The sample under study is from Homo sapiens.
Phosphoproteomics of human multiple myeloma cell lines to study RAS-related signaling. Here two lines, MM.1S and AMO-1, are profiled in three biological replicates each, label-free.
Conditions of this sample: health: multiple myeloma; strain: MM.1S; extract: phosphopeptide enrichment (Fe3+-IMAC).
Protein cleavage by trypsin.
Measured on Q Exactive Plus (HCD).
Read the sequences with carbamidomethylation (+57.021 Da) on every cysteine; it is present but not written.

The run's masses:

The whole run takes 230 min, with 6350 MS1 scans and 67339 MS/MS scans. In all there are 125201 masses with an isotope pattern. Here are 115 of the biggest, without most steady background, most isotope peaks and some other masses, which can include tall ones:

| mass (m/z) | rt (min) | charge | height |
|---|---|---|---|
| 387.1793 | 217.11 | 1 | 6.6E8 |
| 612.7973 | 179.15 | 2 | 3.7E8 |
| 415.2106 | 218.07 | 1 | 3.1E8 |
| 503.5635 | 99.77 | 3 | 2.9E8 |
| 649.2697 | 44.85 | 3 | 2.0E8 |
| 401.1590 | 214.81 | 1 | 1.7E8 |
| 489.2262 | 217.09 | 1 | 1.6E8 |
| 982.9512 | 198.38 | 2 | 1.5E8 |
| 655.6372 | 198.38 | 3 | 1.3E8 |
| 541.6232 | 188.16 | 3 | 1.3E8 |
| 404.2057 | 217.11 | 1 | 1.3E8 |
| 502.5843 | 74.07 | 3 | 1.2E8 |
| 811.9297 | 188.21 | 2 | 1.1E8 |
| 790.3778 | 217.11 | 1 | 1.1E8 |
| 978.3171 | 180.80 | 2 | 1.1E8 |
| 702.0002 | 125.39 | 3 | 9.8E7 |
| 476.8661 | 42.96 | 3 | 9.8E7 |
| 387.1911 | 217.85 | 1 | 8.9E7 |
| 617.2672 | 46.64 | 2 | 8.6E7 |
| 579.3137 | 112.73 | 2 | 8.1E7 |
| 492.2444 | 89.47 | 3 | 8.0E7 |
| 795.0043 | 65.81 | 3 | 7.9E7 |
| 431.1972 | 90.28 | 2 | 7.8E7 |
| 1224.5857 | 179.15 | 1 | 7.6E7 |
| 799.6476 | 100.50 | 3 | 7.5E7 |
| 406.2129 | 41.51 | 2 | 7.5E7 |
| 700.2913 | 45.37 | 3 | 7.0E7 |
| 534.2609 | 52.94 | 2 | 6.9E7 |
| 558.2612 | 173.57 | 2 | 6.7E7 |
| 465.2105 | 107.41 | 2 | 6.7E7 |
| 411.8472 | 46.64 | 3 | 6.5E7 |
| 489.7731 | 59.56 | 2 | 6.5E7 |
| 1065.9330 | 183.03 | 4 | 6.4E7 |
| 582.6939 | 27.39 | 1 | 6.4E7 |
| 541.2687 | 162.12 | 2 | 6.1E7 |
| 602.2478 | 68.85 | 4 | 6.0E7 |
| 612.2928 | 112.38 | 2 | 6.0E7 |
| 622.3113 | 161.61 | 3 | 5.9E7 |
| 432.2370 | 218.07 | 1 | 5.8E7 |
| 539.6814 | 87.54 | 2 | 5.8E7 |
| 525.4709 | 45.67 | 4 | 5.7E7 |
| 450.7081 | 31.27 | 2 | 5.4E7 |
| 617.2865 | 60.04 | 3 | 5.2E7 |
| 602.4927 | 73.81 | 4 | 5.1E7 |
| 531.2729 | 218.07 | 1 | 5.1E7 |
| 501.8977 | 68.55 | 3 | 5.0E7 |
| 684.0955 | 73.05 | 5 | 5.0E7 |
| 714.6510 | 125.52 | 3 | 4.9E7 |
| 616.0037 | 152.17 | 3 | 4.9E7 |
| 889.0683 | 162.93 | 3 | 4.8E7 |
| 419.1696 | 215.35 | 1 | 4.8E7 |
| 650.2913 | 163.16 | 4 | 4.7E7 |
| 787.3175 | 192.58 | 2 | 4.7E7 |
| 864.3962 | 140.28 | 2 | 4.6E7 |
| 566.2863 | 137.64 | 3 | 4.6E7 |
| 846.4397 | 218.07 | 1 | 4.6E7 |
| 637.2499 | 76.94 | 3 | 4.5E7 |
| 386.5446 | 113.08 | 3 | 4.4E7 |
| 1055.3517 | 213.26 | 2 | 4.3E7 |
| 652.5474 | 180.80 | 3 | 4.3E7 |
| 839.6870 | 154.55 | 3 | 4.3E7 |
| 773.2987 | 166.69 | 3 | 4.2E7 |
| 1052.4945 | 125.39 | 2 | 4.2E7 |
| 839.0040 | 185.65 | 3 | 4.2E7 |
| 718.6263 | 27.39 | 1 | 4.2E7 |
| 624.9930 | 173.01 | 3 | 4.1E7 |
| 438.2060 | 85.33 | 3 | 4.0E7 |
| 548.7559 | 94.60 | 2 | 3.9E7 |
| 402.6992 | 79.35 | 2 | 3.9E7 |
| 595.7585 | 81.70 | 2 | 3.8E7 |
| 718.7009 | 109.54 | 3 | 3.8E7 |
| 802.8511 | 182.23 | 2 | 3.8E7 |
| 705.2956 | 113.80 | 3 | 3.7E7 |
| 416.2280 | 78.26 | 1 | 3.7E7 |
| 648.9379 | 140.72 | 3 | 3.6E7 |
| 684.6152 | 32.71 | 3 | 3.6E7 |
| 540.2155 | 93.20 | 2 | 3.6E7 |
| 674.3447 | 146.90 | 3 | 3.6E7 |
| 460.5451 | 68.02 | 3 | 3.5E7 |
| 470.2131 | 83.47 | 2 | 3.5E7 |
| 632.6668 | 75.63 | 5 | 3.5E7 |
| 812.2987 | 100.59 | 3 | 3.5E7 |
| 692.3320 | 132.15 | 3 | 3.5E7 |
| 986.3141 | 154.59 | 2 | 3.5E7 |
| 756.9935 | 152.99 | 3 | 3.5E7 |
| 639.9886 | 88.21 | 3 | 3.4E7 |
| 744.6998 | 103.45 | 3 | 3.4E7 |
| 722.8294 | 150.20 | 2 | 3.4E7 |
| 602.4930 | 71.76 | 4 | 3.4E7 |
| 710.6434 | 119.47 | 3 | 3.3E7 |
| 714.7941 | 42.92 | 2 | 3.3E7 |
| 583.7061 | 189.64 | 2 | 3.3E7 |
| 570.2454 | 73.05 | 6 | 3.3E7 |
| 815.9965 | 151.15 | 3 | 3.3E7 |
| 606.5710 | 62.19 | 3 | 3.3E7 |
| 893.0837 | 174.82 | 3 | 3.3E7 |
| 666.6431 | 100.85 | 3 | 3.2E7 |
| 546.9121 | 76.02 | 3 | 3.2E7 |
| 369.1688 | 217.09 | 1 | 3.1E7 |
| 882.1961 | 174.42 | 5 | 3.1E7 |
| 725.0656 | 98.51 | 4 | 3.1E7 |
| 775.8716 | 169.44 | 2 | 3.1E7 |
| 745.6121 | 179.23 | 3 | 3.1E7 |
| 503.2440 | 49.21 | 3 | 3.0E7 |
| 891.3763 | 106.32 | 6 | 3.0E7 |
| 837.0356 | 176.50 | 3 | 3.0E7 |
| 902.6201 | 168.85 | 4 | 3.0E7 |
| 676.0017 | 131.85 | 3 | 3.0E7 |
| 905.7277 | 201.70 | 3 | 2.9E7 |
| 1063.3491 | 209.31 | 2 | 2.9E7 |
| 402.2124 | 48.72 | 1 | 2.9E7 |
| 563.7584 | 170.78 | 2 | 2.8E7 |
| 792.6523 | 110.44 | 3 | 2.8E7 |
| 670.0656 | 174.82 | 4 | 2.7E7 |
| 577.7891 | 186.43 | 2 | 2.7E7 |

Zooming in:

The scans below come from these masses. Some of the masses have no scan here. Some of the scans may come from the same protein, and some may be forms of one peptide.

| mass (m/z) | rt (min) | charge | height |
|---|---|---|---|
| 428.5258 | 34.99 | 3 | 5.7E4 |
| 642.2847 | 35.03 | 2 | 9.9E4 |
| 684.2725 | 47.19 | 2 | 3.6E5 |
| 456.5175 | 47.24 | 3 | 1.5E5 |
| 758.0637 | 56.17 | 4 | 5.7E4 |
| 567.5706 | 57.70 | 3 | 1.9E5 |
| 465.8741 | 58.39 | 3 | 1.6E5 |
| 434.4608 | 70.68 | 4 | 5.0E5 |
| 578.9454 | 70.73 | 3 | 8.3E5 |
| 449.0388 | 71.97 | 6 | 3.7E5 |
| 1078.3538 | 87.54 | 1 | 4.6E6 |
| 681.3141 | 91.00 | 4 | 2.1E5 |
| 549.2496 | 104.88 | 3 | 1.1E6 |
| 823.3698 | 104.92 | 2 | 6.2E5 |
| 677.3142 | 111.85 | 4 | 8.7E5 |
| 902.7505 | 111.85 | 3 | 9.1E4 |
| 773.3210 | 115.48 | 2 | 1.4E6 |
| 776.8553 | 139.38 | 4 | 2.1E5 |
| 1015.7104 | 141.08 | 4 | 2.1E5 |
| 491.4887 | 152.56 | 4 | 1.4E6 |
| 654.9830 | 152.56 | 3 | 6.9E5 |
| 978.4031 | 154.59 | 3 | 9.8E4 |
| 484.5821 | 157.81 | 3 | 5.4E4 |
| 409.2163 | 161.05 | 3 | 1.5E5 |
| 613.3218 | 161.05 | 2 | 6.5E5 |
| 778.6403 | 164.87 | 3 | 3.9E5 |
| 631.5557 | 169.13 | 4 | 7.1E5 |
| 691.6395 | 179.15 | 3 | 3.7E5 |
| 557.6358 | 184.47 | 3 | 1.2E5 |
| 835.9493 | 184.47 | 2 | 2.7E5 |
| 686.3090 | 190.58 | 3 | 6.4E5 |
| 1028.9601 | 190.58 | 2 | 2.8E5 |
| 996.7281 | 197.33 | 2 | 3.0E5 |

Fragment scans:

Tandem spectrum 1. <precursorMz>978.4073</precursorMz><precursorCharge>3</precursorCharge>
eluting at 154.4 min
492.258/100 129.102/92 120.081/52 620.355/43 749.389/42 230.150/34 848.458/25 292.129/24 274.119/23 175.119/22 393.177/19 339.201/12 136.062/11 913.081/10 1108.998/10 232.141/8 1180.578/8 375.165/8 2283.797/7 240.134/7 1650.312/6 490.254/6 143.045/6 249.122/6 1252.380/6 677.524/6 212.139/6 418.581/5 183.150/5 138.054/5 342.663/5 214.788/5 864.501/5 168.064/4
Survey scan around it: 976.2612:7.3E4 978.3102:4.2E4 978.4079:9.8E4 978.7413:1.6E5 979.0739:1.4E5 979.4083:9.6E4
Assignment: SGFTKPIQSENS[Phospho]DS[Phospho]DSNMVEKPYGR (prob. 0.30); or SGFTKPIQS[Phospho]ENSDS[Phospho]DSNMVEKPYGR (prob. 0.25); or SGFTKPIQS[Phospho]ENS[Phospho]DSDSNMVEKPYGR (prob. 0.25)
Annotated peaks (top candidate):
120.08: imm F
175.12: y1
212.14: internal TK-H2O
230.15: internal TK
232.14: y2
249.12: internal FT
274.12: b3-H2O
292.13: b3
339.20: internal PIQ
375.17: b4-H2O
393.18: b4
490.25: y8++
492.26: y4
620.36: y5
749.39: y6
848.46: y7
1180.58: y10

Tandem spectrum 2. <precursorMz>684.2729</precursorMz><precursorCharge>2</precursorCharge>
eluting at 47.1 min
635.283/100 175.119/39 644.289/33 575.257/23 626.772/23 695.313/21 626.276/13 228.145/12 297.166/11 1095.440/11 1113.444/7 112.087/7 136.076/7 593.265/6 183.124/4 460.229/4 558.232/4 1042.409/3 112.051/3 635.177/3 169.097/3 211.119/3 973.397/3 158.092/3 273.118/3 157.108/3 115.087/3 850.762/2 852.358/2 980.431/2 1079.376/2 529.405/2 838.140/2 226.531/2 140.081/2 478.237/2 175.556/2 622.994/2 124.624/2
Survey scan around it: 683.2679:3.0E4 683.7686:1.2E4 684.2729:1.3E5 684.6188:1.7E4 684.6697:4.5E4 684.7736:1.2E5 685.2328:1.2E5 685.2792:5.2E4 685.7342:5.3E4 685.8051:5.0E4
Assignment: RAS[Phospho]YDYNQDR (prob. 0.99)
Annotated peaks:
112.09: imm R-NH3
136.08: imm Y
157.11: y1-H2O
158.09: y1-NH3
175.12: y1
211.12: b2-NH3
228.15: b2
273.12: y2-NH3
297.17: b3-H3PO4
460.23: b4-H3PO4
575.26: b5-H3PO4
635.28: p-H3PO4++
695.31: y5
852.36: b7-H3PO4
973.40: y7
980.43: b8-H3PO4
1042.41: y8-H3PO4
1095.44: b9-H3PO4
1113.44: y9-H3PO4

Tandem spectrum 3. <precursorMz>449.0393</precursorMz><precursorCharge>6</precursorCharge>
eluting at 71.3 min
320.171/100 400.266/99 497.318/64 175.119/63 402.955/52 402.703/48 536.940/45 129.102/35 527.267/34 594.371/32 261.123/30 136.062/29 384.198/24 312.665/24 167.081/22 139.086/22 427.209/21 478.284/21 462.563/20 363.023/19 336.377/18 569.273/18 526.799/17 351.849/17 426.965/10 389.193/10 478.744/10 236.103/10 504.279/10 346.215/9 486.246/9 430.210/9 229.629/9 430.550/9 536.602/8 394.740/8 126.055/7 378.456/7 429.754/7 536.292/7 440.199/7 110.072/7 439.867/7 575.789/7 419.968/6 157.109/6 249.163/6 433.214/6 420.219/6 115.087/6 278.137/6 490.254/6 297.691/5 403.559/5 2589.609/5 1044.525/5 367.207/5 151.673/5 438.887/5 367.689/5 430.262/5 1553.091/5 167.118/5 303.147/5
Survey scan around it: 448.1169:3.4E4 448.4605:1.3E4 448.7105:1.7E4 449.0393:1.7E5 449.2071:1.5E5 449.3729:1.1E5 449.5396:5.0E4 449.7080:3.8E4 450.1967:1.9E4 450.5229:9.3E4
Assignment: no confident match

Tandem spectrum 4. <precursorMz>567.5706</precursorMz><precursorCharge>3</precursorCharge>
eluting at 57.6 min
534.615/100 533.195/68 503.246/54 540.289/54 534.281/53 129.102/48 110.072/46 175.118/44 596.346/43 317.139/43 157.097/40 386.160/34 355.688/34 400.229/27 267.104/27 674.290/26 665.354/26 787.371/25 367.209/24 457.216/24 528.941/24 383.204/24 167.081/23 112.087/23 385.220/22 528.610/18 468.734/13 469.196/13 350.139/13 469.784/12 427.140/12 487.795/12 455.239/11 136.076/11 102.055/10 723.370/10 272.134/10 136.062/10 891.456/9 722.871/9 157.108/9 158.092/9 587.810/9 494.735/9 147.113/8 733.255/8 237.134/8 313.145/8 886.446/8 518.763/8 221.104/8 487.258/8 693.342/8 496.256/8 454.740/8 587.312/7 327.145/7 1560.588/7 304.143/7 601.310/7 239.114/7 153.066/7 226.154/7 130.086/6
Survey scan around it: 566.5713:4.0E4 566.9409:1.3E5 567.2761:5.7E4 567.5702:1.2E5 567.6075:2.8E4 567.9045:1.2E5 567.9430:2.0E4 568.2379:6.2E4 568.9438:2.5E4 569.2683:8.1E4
Assignment: RCS[Phospho]M[Oxidation]PSVICEHTK (prob. 0.98)
Annotated peaks:
102.06: imm E
110.07: imm H
112.09: imm R-NH3
129.10: y1-H2O
130.09: y1-NH3
147.11: y1
267.10: b4-H3PO4++
317.14: b2
367.21: y3-H2O
385.22: y3
386.16: b3-H3PO4
427.14: internal CEH
496.26: y4-H2O
533.20: b4-H3PO4
674.29: y5
787.37: y6
886.45: y7

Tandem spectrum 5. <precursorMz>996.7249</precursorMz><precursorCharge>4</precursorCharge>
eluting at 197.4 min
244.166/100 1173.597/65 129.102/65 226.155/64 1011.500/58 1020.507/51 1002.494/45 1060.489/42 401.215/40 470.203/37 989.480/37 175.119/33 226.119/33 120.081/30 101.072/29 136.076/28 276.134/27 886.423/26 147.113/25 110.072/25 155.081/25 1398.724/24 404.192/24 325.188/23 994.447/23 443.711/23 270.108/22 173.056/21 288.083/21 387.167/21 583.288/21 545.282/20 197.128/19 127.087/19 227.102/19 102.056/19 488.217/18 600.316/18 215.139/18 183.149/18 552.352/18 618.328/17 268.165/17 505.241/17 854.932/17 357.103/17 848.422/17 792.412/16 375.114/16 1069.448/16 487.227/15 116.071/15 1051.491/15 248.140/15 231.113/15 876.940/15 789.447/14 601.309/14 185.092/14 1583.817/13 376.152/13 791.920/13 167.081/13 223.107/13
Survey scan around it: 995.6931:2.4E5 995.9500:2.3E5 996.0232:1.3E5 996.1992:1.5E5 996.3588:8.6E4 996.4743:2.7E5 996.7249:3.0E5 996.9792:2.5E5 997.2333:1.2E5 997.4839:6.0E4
Assignment: QFQTISEESNQGSLLTVPGDTS[Phospho]PSPKPEVFSNVPER selected as M+2 (prob. 0.70); or QFQTISEESNQGSLLTVPGDT[Phospho]SPSPKPEVFSNVPER selected as M+2 (prob. 0.15)
Annotated peaks (top candidate):
101.07: a1
102.06: imm E
120.08: imm F
175.12: y1
248.14: a2
270.11: internal PGD
276.13: b2
387.17: b3-NH3
401.22: y3
404.19: b3
487.23: b4-H2O
488.22: b4-NH3
505.24: b4
600.32: b5-H2O
618.33: b5
791.92: y14++
848.42: y7
876.94: y16-H3PO4++
1011.50: y19-H3PO4++
1051.49: y19-H2O++
1060.49: y19++
1173.60: y10
1398.72: y12

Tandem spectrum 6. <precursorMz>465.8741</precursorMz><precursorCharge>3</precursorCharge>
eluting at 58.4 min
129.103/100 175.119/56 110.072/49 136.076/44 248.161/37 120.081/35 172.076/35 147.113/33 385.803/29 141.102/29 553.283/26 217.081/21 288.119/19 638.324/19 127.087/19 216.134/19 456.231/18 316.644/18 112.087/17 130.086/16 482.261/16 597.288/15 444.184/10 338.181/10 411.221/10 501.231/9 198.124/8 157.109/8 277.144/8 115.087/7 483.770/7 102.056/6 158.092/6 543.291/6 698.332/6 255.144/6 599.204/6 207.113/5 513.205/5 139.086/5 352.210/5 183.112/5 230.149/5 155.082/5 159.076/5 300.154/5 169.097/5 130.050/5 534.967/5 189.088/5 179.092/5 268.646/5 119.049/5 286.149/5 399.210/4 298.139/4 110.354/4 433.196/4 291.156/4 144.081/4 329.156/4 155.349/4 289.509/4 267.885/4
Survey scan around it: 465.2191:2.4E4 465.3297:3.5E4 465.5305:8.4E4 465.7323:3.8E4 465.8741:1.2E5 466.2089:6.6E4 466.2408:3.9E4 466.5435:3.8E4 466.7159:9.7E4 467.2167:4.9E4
Assignment: SKS[Phospho]SEVTDAYTK (prob. 0.50); or SKSS[Phospho]EVTDAYTK (prob. 0.40); or S[Phospho]KSSEVTDAYTK (prob. 0.05)
Annotated peaks (top candidate):
102.06: imm E
129.10: y1-H2O
130.09: y1-NH3
136.08: imm Y
147.11: y1
198.12: b2-H2O
216.13: b2
230.15: y2-H2O
248.16: y2
288.12: internal TDA
399.21: y7++
411.22: y3
482.26: y4
501.23: b5-H3PO4
597.29: y5
599.20: b5
698.33: y6

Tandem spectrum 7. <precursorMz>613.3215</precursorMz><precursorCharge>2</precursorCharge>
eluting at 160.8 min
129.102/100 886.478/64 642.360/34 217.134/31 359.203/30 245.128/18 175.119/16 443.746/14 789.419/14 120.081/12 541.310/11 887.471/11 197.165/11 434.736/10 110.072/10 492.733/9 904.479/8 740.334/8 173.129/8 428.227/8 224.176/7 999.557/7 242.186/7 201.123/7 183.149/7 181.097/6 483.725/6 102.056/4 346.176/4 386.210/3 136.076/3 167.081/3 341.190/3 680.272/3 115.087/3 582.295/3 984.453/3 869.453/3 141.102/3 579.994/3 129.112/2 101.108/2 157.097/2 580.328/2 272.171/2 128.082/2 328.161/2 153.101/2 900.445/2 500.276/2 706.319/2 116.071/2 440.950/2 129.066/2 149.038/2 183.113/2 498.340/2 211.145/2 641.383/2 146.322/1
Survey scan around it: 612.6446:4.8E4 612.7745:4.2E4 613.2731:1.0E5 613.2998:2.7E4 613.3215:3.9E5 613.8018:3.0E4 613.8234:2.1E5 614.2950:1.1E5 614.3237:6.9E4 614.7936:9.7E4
Assignment: KLPFTIS[Phospho]PSR (prob. 0.98)
Annotated peaks:
101.11: a1
120.08: imm F
129.11: imm R
175.12: y1
183.15: internal LP-CO
211.15: internal LP
217.13: internal PF-CO
224.18: b2-H2O
242.19: b2
245.13: internal PF
341.19: y3-H2O
346.18: internal PFT
359.20: y3
428.23: y4-H3PO4
443.75: y8-H3PO4++
483.73: y8-H2O++
492.73: y8++
541.31: y5-H3PO4
642.36: y6-H3PO4
740.33: y6
789.42: y7-H3PO4
886.48: y8-H3PO4
984.45: y8
999.56: y9-H3PO4

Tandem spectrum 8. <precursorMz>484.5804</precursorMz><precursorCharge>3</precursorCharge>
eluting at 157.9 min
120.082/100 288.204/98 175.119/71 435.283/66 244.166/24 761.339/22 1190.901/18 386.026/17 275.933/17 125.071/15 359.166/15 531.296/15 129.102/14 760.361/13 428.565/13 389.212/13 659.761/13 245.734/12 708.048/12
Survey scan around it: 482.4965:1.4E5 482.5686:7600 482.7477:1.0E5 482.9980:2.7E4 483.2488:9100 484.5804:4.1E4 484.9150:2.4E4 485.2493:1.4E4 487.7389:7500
Assignment: no confident match

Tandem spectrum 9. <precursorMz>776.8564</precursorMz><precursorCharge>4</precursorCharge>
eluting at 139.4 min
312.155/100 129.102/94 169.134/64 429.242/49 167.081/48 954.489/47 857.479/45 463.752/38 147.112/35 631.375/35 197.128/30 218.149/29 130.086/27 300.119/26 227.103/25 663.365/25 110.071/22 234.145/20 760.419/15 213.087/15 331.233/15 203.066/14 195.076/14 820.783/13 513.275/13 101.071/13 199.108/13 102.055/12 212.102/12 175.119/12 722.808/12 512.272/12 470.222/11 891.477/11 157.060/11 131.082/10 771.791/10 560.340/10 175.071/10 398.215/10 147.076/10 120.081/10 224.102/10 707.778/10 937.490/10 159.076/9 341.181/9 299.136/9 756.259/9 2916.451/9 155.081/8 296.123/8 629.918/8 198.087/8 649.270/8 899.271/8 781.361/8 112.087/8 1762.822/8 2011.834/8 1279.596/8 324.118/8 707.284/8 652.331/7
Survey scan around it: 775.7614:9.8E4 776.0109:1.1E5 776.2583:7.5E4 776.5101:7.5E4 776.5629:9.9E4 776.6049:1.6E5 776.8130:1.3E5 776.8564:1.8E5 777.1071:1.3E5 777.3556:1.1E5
Assignment: SDPVDPDKEPEKEDVSASGPS[Phospho]PEATQLAK selected as M+1 (prob. 0.70); or SDPVDPDKEPEKEDVS[Phospho]ASGPSPEATQLAK selected as M+1 (prob. 0.10); or SDPVDPDKEPEKEDVSAS[Phospho]GPSPEATQLAK selected as M+1 (prob. 0.10)
Annotated peaks (top candidate):
101.07: imm Q
102.06: imm E
129.10: y1-H2O
130.09: y1-NH3
147.11: y1
175.07: a2
203.07: b2
218.15: y2
300.12: b3
312.16: internal DPV
331.23: y3
341.18: internal PDK
429.24: y8++
463.75: y9-H3PO4++
470.22: internal PDKE
512.27: y10-H3PO4++
560.34: y5
631.38: y6
652.33: internal PVDPDK
760.42: y7
857.48: y8

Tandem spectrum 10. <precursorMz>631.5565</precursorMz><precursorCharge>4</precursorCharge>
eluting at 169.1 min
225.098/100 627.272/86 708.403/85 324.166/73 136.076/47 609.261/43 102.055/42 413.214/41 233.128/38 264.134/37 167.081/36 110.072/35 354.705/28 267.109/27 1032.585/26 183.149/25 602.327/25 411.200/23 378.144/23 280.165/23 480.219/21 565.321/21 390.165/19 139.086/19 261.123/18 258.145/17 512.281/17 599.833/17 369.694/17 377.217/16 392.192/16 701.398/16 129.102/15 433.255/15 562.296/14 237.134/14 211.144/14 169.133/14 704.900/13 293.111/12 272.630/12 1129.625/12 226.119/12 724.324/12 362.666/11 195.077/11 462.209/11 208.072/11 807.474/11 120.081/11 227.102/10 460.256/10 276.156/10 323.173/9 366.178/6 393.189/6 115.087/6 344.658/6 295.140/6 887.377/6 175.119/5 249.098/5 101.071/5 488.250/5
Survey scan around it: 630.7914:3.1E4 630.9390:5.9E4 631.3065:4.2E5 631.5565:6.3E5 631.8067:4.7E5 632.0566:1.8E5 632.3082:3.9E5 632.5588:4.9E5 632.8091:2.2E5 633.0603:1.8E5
Assignment: SHVSSEPYEPIS[Phospho]PPQVPVVHEK selected as M+1 (prob. 0.90)
Annotated peaks:
101.07: imm Q
102.06: imm E
110.07: imm H
129.10: y1-H2O
136.08: imm Y
183.15: internal PI-CO
211.14: internal PI
225.10: b2
226.12: internal PQ
227.10: internal EP
233.13: internal PY-CO
237.13: internal HV
249.10: internal HE-H2O
258.15: y2-H2O
261.12: internal PY
267.11: internal HE
276.16: y2
293.11: internal YE
323.17: internal PPQ
324.17: b3
354.71: y6++
362.67: b7++
366.18: internal VHE
377.22: y10+++
378.14: internal PIS[Phospho]
390.17: internal EPY
393.19: b4-H2O
411.20: b4
413.21: y3
433.26: internal PVVH
480.22: b5-H2O
512.28: y4
562.30: internal PVVHE
565.32: y10++
599.83: y11-H3PO4++
609.26: b6-H2O
627.27: b6
704.90: y13-H3PO4++
708.40: y6
724.32: b7
807.47: y7
1032.59: y9
1129.63: y10

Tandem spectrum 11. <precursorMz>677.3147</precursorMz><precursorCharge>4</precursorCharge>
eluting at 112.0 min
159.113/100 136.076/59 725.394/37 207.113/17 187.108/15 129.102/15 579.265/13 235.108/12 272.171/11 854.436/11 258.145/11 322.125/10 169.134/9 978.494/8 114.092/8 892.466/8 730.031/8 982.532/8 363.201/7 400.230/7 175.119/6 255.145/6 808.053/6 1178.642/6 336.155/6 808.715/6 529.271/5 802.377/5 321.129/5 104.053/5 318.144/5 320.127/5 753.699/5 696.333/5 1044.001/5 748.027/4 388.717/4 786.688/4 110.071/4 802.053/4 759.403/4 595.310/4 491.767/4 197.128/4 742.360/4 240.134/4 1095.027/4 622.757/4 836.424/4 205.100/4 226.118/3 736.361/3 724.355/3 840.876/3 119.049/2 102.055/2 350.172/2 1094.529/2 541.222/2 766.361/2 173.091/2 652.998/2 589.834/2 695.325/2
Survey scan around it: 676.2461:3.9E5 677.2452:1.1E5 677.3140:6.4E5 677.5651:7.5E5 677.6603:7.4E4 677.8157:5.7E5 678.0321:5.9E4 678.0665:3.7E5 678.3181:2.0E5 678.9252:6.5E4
Assignment: SVYATMGDHENRS[Phospho]PVKEPVEQPR (prob. 0.99)
Annotated peaks:
102.06: imm E
104.05: imm M
110.07: imm H
136.08: imm Y
159.11: a2
169.13: internal PV-CO
173.09: internal AT
175.12: y1
187.11: b2
197.13: internal PV
207.11: internal YA-CO
226.12: internal QP
235.11: internal YA
240.13: internal KE-H2O
255.15: y2-NH3
258.15: internal KE
272.17: y2
318.14: internal YAT-H2O
336.16: internal YAT
350.17: b3
363.20: y6++
400.23: y3
491.77: y8++
529.27: y4
589.83: y10++
725.39: y6
836.42: y7-H2O
854.44: y7
892.47: y15-H3PO4++
978.49: y17-H3PO4++
982.53: y8
1044.00: y18-H3PO4++
1094.53: y19-H3PO4++
1095.03: y19-H3PO4++ iso1
1178.64: y10

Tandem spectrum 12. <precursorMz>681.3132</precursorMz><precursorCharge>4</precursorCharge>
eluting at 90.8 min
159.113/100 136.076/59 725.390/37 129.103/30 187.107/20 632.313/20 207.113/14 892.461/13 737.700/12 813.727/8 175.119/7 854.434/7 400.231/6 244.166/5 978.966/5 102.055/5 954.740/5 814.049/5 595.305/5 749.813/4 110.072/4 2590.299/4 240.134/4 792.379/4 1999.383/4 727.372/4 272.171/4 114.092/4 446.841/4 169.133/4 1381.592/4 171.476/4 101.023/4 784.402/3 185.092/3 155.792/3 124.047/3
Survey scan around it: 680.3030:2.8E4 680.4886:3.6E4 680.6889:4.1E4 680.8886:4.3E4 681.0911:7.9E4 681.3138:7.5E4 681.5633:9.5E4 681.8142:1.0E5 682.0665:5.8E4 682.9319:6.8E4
Relative to scan 11, the neutral mass is about 15.99 Da heavier. The peaks in common include that scan's b2, y1, y2, y3, y6 and y7.
Assignment: SVYATM[Oxidation]GDHENRS[Phospho]PVKEPVEQPR (prob. 0.90)
Annotated peaks:
102.06: imm E
110.07: imm H
136.08: imm Y
159.11: a2
175.12: y1
187.11: b2
272.17: y2
400.23: y3
725.39: y6
854.43: y7
892.46: y15-H3PO4++

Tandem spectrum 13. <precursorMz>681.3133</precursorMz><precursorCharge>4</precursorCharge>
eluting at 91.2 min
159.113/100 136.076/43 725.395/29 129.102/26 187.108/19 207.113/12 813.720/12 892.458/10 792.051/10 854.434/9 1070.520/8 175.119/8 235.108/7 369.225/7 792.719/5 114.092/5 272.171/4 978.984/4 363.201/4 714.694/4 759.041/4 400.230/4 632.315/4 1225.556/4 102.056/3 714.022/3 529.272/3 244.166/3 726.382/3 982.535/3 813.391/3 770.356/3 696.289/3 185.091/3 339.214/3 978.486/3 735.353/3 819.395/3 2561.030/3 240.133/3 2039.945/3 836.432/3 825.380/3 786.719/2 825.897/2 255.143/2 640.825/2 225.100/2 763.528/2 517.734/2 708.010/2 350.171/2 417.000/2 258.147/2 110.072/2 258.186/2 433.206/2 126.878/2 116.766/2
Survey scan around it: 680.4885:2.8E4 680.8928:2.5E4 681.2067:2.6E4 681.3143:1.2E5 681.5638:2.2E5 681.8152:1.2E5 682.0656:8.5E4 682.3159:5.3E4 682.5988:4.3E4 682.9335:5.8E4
The same precursor as scan 12 and at about the same time. Recurring here: that scan's b2, y1, y2, y3, y6 and y7.
Assignment: SVYATM[Oxidation]GDHENRS[Phospho]PVKEPVEQPR (prob. 0.99)
Annotated peaks:
102.06: imm E
110.07: imm H
136.08: imm Y
159.11: a2
175.12: y1
187.11: b2
207.11: internal YA-CO
235.11: internal YA
255.14: y2-NH3
272.17: y2
350.17: b3
363.20: y6++
400.23: y3
529.27: y4
725.40: y6
836.43: y7-H2O
854.43: y7
892.46: y15-H3PO4++
978.49: y17-H3PO4++
978.98: y17-H3PO4++ iso1
982.54: y8

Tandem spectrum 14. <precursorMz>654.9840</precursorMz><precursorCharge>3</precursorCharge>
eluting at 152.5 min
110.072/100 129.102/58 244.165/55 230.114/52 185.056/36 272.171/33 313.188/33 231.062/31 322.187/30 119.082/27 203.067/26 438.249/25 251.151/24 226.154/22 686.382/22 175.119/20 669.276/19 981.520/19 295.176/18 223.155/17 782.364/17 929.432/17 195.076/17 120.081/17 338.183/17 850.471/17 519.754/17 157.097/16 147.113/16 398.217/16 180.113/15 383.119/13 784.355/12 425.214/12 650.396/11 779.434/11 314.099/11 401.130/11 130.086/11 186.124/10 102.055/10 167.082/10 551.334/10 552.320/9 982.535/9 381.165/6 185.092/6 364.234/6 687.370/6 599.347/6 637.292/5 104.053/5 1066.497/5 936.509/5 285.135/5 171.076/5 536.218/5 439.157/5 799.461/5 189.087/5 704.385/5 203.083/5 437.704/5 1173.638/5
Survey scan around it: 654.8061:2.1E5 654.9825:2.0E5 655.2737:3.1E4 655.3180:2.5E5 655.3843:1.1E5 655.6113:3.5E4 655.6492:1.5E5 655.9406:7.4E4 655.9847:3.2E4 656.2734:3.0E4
Assignment: DDTSLHLFHISTGKS[Phospho]PK (prob. 0.98)
Annotated peaks:
110.07: imm H
120.08: imm F
129.10: y1-H2O
130.09: y1-NH3
147.11: y1
157.10: y3-H3PO4++
203.07: a2
226.15: y2-H2O
231.06: b2
244.17: y2
313.19: y3-H3PO4
314.10: b3-H2O
338.18: internal SLH
364.23: internal LHL
398.22: internal HLF
401.13: b4-H2O
599.35: y6-H3PO4
669.28: b6
686.38: y7-H3PO4
782.36: b7
784.36: y7
799.46: y8-H3PO4
929.43: b8
936.51: y9-H3PO4
1066.50: b9

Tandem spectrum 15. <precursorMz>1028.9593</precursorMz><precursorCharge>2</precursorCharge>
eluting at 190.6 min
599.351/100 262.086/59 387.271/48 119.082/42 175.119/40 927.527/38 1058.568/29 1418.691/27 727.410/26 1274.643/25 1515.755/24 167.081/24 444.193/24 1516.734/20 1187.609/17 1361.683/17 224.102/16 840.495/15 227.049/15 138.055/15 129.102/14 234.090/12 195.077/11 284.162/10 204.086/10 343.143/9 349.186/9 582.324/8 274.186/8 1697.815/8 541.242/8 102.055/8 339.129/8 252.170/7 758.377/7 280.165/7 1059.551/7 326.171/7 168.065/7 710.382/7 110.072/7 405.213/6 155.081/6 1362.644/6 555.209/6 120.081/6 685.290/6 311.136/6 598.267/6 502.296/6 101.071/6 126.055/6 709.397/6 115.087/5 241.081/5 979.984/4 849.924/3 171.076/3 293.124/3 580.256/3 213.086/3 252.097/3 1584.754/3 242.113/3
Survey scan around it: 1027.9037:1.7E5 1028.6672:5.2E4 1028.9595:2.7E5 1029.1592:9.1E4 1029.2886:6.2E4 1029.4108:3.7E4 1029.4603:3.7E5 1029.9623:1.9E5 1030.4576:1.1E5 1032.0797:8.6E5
Assignment: TCLS[Phospho]PGSSEMSLQPDLVR (prob. 0.99)
Annotated peaks:
101.07: imm Q
102.06: imm E
155.08: internal PG
175.12: y1
213.09: internal PD
224.10: internal PGS-H2O
234.09: a2
242.11: internal PGS
262.09: b2
274.19: y2
326.17: internal PDL
387.27: y3
444.19: b4-H3PO4
502.30: y4
541.24: b5-H3PO4
582.32: y5-NH3
598.27: b6-H3PO4
599.35: y5
685.29: b7-H3PO4
709.40: y6-H2O
710.38: y6-NH3
727.41: y6
758.38: y14++
840.50: y7
927.53: y8
1058.57: y9
1187.61: y10
1274.64: y11
1361.68: y12
1418.69: y13
1515.76: y14

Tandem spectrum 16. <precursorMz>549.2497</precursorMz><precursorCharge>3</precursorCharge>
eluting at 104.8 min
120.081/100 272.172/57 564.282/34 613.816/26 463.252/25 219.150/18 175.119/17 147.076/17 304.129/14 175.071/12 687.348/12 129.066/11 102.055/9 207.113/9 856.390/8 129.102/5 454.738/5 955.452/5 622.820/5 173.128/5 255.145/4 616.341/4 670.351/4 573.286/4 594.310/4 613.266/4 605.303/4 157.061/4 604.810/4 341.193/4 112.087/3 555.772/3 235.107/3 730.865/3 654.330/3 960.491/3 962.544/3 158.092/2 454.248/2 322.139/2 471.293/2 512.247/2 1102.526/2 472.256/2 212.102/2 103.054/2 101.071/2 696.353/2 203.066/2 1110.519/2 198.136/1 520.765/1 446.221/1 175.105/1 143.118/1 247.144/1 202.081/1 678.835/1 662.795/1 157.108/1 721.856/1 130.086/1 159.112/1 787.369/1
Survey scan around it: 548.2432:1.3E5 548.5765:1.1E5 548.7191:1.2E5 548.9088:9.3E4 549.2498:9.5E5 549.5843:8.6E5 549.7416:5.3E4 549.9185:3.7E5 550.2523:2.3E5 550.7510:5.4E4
Assignment: SSFVSDNSLNRS[Phospho]PR (prob. 0.95)
Annotated peaks:
112.09: imm R-NH3
120.08: imm F
147.08: a2
157.06: b2-H2O
157.11: y1-H2O
158.09: y1-NH3
175.07: b2
175.12: y1
202.08: internal NS
203.07: internal SD
207.11: internal SF-CO
219.15: internal FV-CO
235.11: internal SF
247.14: internal FV
255.15: y2-NH3
272.17: y2
304.13: b3-H2O
322.14: b3
341.19: y3-H3PO4
463.25: y8-H3PO4++
512.25: y8++
520.77: y9-H3PO4++
564.28: y10-H3PO4++
613.27: y10++
613.82: y11-H3PO4++
662.80: y11++
687.35: y12-H3PO4++
730.87: y13-H3PO4++

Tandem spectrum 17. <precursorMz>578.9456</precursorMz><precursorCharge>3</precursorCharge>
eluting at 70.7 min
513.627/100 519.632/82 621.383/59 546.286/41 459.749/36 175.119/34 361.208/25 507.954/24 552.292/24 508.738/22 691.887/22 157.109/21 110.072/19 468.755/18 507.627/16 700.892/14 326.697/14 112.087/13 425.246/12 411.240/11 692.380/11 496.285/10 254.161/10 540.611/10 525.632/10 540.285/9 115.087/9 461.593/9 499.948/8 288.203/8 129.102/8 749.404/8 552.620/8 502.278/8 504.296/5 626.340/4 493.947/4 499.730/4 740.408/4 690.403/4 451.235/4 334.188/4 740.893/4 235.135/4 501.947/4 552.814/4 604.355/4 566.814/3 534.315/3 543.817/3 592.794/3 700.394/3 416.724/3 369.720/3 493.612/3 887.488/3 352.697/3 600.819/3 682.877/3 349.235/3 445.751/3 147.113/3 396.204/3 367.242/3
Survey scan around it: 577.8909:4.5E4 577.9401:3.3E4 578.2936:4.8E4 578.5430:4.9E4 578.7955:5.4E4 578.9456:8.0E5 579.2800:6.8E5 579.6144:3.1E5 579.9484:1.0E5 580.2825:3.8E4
Assignment: RPIERS[Phospho]QS[Phospho]PVHLR (prob. 0.99)
Annotated peaks:
110.07: imm H
112.09: imm R-NH3
157.11: y1-H2O
175.12: y1
254.16: b2
288.20: y2
326.70: b5++
334.19: internal PVH
349.24: b3-H2O
361.21: b6-H3PO4++
367.24: b3
496.29: b4
508.74: b8-H3PO4++
546.29: p-H3PO4+++
604.36: y5-NH3
621.38: y5
690.40: y6-H3PO4

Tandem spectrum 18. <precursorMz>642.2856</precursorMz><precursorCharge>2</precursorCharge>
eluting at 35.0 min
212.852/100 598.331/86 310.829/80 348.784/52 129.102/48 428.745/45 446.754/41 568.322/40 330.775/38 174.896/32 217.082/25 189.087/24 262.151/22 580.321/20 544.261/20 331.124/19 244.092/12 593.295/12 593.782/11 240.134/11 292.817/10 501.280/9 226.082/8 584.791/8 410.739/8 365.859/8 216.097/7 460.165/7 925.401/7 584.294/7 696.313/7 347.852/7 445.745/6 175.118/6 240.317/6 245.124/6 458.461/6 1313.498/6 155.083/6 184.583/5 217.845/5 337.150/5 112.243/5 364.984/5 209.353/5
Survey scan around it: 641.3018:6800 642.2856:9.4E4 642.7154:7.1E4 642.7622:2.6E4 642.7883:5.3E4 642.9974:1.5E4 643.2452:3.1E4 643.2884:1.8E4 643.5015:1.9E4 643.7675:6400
Assignment: SENEKPGLS[Phospho]SR (prob. 0.98)
Annotated peaks:
175.12: y1
189.09: a2
217.08: b2
245.12: y2-NH3
262.15: y2
331.12: b3
460.17: b4
501.28: y5-H3PO4
593.30: p-H3PO4++
598.33: y6-H3PO4
696.31: y6

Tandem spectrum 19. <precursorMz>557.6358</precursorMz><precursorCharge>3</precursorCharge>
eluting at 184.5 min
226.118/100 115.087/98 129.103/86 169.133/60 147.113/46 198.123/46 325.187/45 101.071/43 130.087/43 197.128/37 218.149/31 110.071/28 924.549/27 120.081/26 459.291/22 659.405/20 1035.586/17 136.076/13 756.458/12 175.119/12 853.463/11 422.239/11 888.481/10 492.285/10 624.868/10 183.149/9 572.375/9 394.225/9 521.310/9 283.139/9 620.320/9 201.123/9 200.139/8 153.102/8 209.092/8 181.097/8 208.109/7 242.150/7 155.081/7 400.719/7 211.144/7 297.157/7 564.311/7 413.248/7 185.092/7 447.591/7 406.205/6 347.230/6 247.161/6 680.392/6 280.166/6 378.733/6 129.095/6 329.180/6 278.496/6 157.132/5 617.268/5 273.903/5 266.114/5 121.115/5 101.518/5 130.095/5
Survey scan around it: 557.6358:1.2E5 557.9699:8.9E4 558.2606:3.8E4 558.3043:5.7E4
Assignment: VPQPVQVS[Phospho]PSLLQAK (prob. 0.99)
Annotated peaks:
101.07: imm Q
129.10: y1-H2O
130.09: y1-NH3
147.11: y1
169.13: a2
197.13: b2
200.14: y2-H2O
201.12: y2-NH3
218.15: y2
325.19: b3
329.18: y3-NH3
378.73: y7++
413.25: y8-H3PO4++
422.24: b4
459.29: y4
521.31: b5
572.38: y5
624.87: y12-H3PO4++
659.41: y6
756.46: y7
924.55: y9-H3PO4

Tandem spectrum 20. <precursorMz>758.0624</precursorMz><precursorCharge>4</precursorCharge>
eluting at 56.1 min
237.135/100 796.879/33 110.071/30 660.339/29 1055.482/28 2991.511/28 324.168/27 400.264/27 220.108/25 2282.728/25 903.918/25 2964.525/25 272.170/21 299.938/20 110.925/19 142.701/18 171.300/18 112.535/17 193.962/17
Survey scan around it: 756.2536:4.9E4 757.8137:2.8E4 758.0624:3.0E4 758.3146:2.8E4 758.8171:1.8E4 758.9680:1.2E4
Assignment: VHSPSS[Phospho]QSSETDQENEREQS[Phospho]PEKPR selected as M+1 (prob. 0.10); or VHSPSSQS[Phospho]SETDQENEREQS[Phospho]PEKPR selected as M+1 (prob. 0.10); or VHSPSSQSS[Phospho]ETDQENEREQS[Phospho]PEKPR selected as M+1 (prob. 0.10); or VHSPS[Phospho]SQSSETDQENEREQS[Phospho]PEKPR selected as M+1 (prob. 0.10)
Annotated peaks (top candidate):
110.07: imm H
237.14: b2
272.17: y2
324.17: b3
400.26: y3

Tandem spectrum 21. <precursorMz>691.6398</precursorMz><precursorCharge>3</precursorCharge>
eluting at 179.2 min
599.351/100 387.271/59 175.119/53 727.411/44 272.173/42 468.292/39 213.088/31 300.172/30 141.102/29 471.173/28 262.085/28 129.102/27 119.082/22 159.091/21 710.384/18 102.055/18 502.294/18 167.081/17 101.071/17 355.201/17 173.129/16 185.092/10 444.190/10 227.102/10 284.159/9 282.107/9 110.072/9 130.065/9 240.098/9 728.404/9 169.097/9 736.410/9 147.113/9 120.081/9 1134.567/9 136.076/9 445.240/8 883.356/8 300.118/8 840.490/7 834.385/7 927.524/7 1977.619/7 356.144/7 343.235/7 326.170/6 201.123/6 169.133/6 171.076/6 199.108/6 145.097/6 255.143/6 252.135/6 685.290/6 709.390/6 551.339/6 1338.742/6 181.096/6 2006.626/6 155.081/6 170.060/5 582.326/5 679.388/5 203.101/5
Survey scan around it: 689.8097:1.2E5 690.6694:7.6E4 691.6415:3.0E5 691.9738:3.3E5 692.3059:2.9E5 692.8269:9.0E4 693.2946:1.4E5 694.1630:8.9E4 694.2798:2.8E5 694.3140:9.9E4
Against scan 15, this peptide measures about 15.99 Da heavier. Recurring here: scan 15's b2, y1, y3, y4, y5, y6, y7 and y8.
Assignment: TCLS[Phospho]PGSSEM[Oxidation]SLQPDLVR (prob. 0.80); or TCLSPGS[Phospho]SEM[Oxidation]SLQPDLVR (prob. 0.10); or TCLSPGSS[Phospho]EM[Oxidation]SLQPDLVR (prob. 0.05)
Annotated peaks (top candidate):
101.07: imm Q
102.06: imm E
175.12: y1
262.09: b2
326.17: internal PDL
355.20: y6-H2O++
387.27: y3
444.19: b4-H3PO4
502.29: y4
582.33: y5-NH3
599.35: y5
685.29: b7-H3PO4
710.38: y6-NH3
727.41: y6
840.49: y7
927.52: y8

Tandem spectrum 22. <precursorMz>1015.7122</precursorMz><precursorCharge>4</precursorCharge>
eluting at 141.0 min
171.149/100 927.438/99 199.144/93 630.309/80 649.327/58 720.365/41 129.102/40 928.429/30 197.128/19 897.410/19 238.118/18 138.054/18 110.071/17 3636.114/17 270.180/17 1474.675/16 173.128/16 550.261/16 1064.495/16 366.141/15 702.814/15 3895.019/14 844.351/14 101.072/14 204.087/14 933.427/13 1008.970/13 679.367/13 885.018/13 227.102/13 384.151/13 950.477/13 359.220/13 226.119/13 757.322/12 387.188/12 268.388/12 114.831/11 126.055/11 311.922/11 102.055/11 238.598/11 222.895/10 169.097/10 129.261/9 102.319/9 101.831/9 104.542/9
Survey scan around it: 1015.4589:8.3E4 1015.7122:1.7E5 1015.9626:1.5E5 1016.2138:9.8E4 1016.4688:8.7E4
Assignment: VVAPVES[Phospho]HVPESNQAQGESPAAN[Deamidated]EGTTVQHPEAPQEEK selected as M+1 (prob. 0.20); or VVAPVES[Phospho]HVPESN[Deamidated]QAQGESPAANEGTTVQHPEAPQEEK selected as M+1 (prob. 0.10); or VVAPVESHVPESNQAQGES[Phospho]PAANEGTTVQHPEAPQEEK selected as M+2 (prob. 0.10)
Annotated peaks (top candidate):
101.07: imm Q
102.06: imm E
110.07: imm H
129.10: y1-H2O
169.10: internal AP
171.15: a2
197.13: internal PV
199.14: b2
226.12: internal PQ
227.10: internal PE
270.18: b3
387.19: y3-H2O
630.31: y5
927.44: y8
933.43: y17++
1064.50: y9

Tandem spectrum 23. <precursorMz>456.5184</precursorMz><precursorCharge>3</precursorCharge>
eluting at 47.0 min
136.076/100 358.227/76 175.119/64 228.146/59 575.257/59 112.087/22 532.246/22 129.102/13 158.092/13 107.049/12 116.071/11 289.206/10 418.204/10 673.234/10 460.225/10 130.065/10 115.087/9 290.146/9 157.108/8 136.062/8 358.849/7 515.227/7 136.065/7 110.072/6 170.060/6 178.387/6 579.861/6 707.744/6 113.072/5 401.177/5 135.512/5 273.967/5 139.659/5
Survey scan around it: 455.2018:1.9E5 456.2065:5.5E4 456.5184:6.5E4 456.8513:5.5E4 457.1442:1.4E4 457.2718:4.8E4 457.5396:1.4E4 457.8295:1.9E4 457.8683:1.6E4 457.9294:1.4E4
Assignment: RAS[Phospho]YDYNQDR (prob. 0.99)
Annotated peaks:
112.09: imm R-NH3
136.08: imm Y
157.11: y1-H2O
158.09: y1-NH3
175.12: y1
228.15: b2
290.15: y2
401.18: y3-NH3
418.20: y3
460.23: b4-H3PO4
532.25: y4
575.26: b5-H3PO4
673.23: b5

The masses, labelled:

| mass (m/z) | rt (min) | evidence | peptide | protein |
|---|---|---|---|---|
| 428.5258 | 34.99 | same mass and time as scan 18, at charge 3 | SENEKPGLS[Phospho]SR | ANKRD12 |
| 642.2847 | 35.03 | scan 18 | SENEKPGLS[Phospho]SR | ANKRD12 |
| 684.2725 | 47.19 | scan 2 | RAS[Phospho]YDYNQDR | SPEN |
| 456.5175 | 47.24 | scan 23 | RAS[Phospho]YDYNQDR | SPEN |
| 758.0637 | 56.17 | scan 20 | VHSPSS[Phospho]QSSETDQENEREQS[Phospho]PEKPR selected as M+1 (only a guess) | SPEN, if the peptide is right |
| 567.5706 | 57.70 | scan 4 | RCS[Phospho]M[Oxidation]PSVICEHTK | ANKRD12 |
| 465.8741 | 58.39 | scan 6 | SKS[Phospho]SEVTDAYTK (site uncertain) | ANKRD12 |
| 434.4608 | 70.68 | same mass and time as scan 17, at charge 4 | RPIERS[Phospho]QS[Phospho]PVHLR | SPEN |
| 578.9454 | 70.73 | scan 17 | RPIERS[Phospho]QS[Phospho]PVHLR | SPEN |
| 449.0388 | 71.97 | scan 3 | no label | - |
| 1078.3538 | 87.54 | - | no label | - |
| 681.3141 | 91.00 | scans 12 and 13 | SVYATM[Oxidation]GDHENRS[Phospho]PVKEPVEQPR | SPEN |
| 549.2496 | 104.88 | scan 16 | SSFVSDNSLNRS[Phospho]PR | ANKRD12 |
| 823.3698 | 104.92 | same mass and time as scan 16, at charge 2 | SSFVSDNSLNRS[Phospho]PR | ANKRD12 |
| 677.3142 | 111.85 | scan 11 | SVYATMGDHENRS[Phospho]PVKEPVEQPR | SPEN |
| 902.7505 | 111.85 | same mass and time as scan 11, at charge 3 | SVYATMGDHENRS[Phospho]PVKEPVEQPR | SPEN |
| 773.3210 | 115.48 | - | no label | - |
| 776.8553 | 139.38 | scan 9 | SDPVDPDKEPEKEDVSASGPS[Phospho]PEATQLAK selected as M+1 (site uncertain) | SPEN |
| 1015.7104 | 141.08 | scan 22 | VVAPVES[Phospho]HVPESNQAQGESPAAN[Deamidated]EGTTVQHPEAPQEEK selected as M+1 (only a guess) | SPEN, if the peptide is right |
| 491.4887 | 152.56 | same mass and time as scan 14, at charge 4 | DDTSLHLFHISTGKS[Phospho]PK | ANKRD12 |
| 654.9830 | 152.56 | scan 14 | DDTSLHLFHISTGKS[Phospho]PK | ANKRD12 |
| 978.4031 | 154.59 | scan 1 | SGFTKPIQSENS[Phospho]DS[Phospho]DSNMVEKPYGR (only a guess) | ANKRD12, if the peptide is right |
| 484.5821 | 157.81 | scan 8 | no label | - |
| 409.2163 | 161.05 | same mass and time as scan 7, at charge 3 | KLPFTIS[Phospho]PSR | ANKRD12 |
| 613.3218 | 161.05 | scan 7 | KLPFTIS[Phospho]PSR | ANKRD12 |
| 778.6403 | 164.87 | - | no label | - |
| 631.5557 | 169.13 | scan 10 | SHVSSEPYEPIS[Phospho]PPQVPVVHEK selected as M+1 | NCOR1 |
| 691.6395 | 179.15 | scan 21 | TCLS[Phospho]PGSSEM[Oxidation]SLQPDLVR (site uncertain) | ANKRD12 |
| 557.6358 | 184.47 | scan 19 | VPQPVQVS[Phospho]PSLLQAK | ANKRD12 |
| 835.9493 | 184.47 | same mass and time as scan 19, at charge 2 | VPQPVQVS[Phospho]PSLLQAK | ANKRD12 |
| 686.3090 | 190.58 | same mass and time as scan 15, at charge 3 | TCLS[Phospho]PGSSEMSLQPDLVR | ANKRD12 |
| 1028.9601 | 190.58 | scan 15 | TCLS[Phospho]PGSSEMSLQPDLVR | ANKRD12 |
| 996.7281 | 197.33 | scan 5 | QFQTISEESNQGSLLTVPGDTS[Phospho]PSPKPEVFSNVPER selected as M+2 (site uncertain) | ANKRD12 |

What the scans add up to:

- Scans 2, 9, 11, 12, 13, 17 and 23: 4 peptides of Msx2-interacting protein (SPEN, Q96T58). These scans cover residues 621-630, 720-732, 1906-1928 and 2139-2167 of its 3664 residues. Scans 20 and 22 may belong here too.
- Scans 4, 5, 6, 7, 14, 15, 16, 18, 19 and 21: 9 peptides of Ankyrin repeat domain-containing protein 12 (ANKRD12, Q6UB98). These scans cover residues 61-70, 529-545, 565-582, 1141-1152, 1178-1202, 1309-1357 and 1792-1806 of its 2062 residues. Scan 1 may belong here too.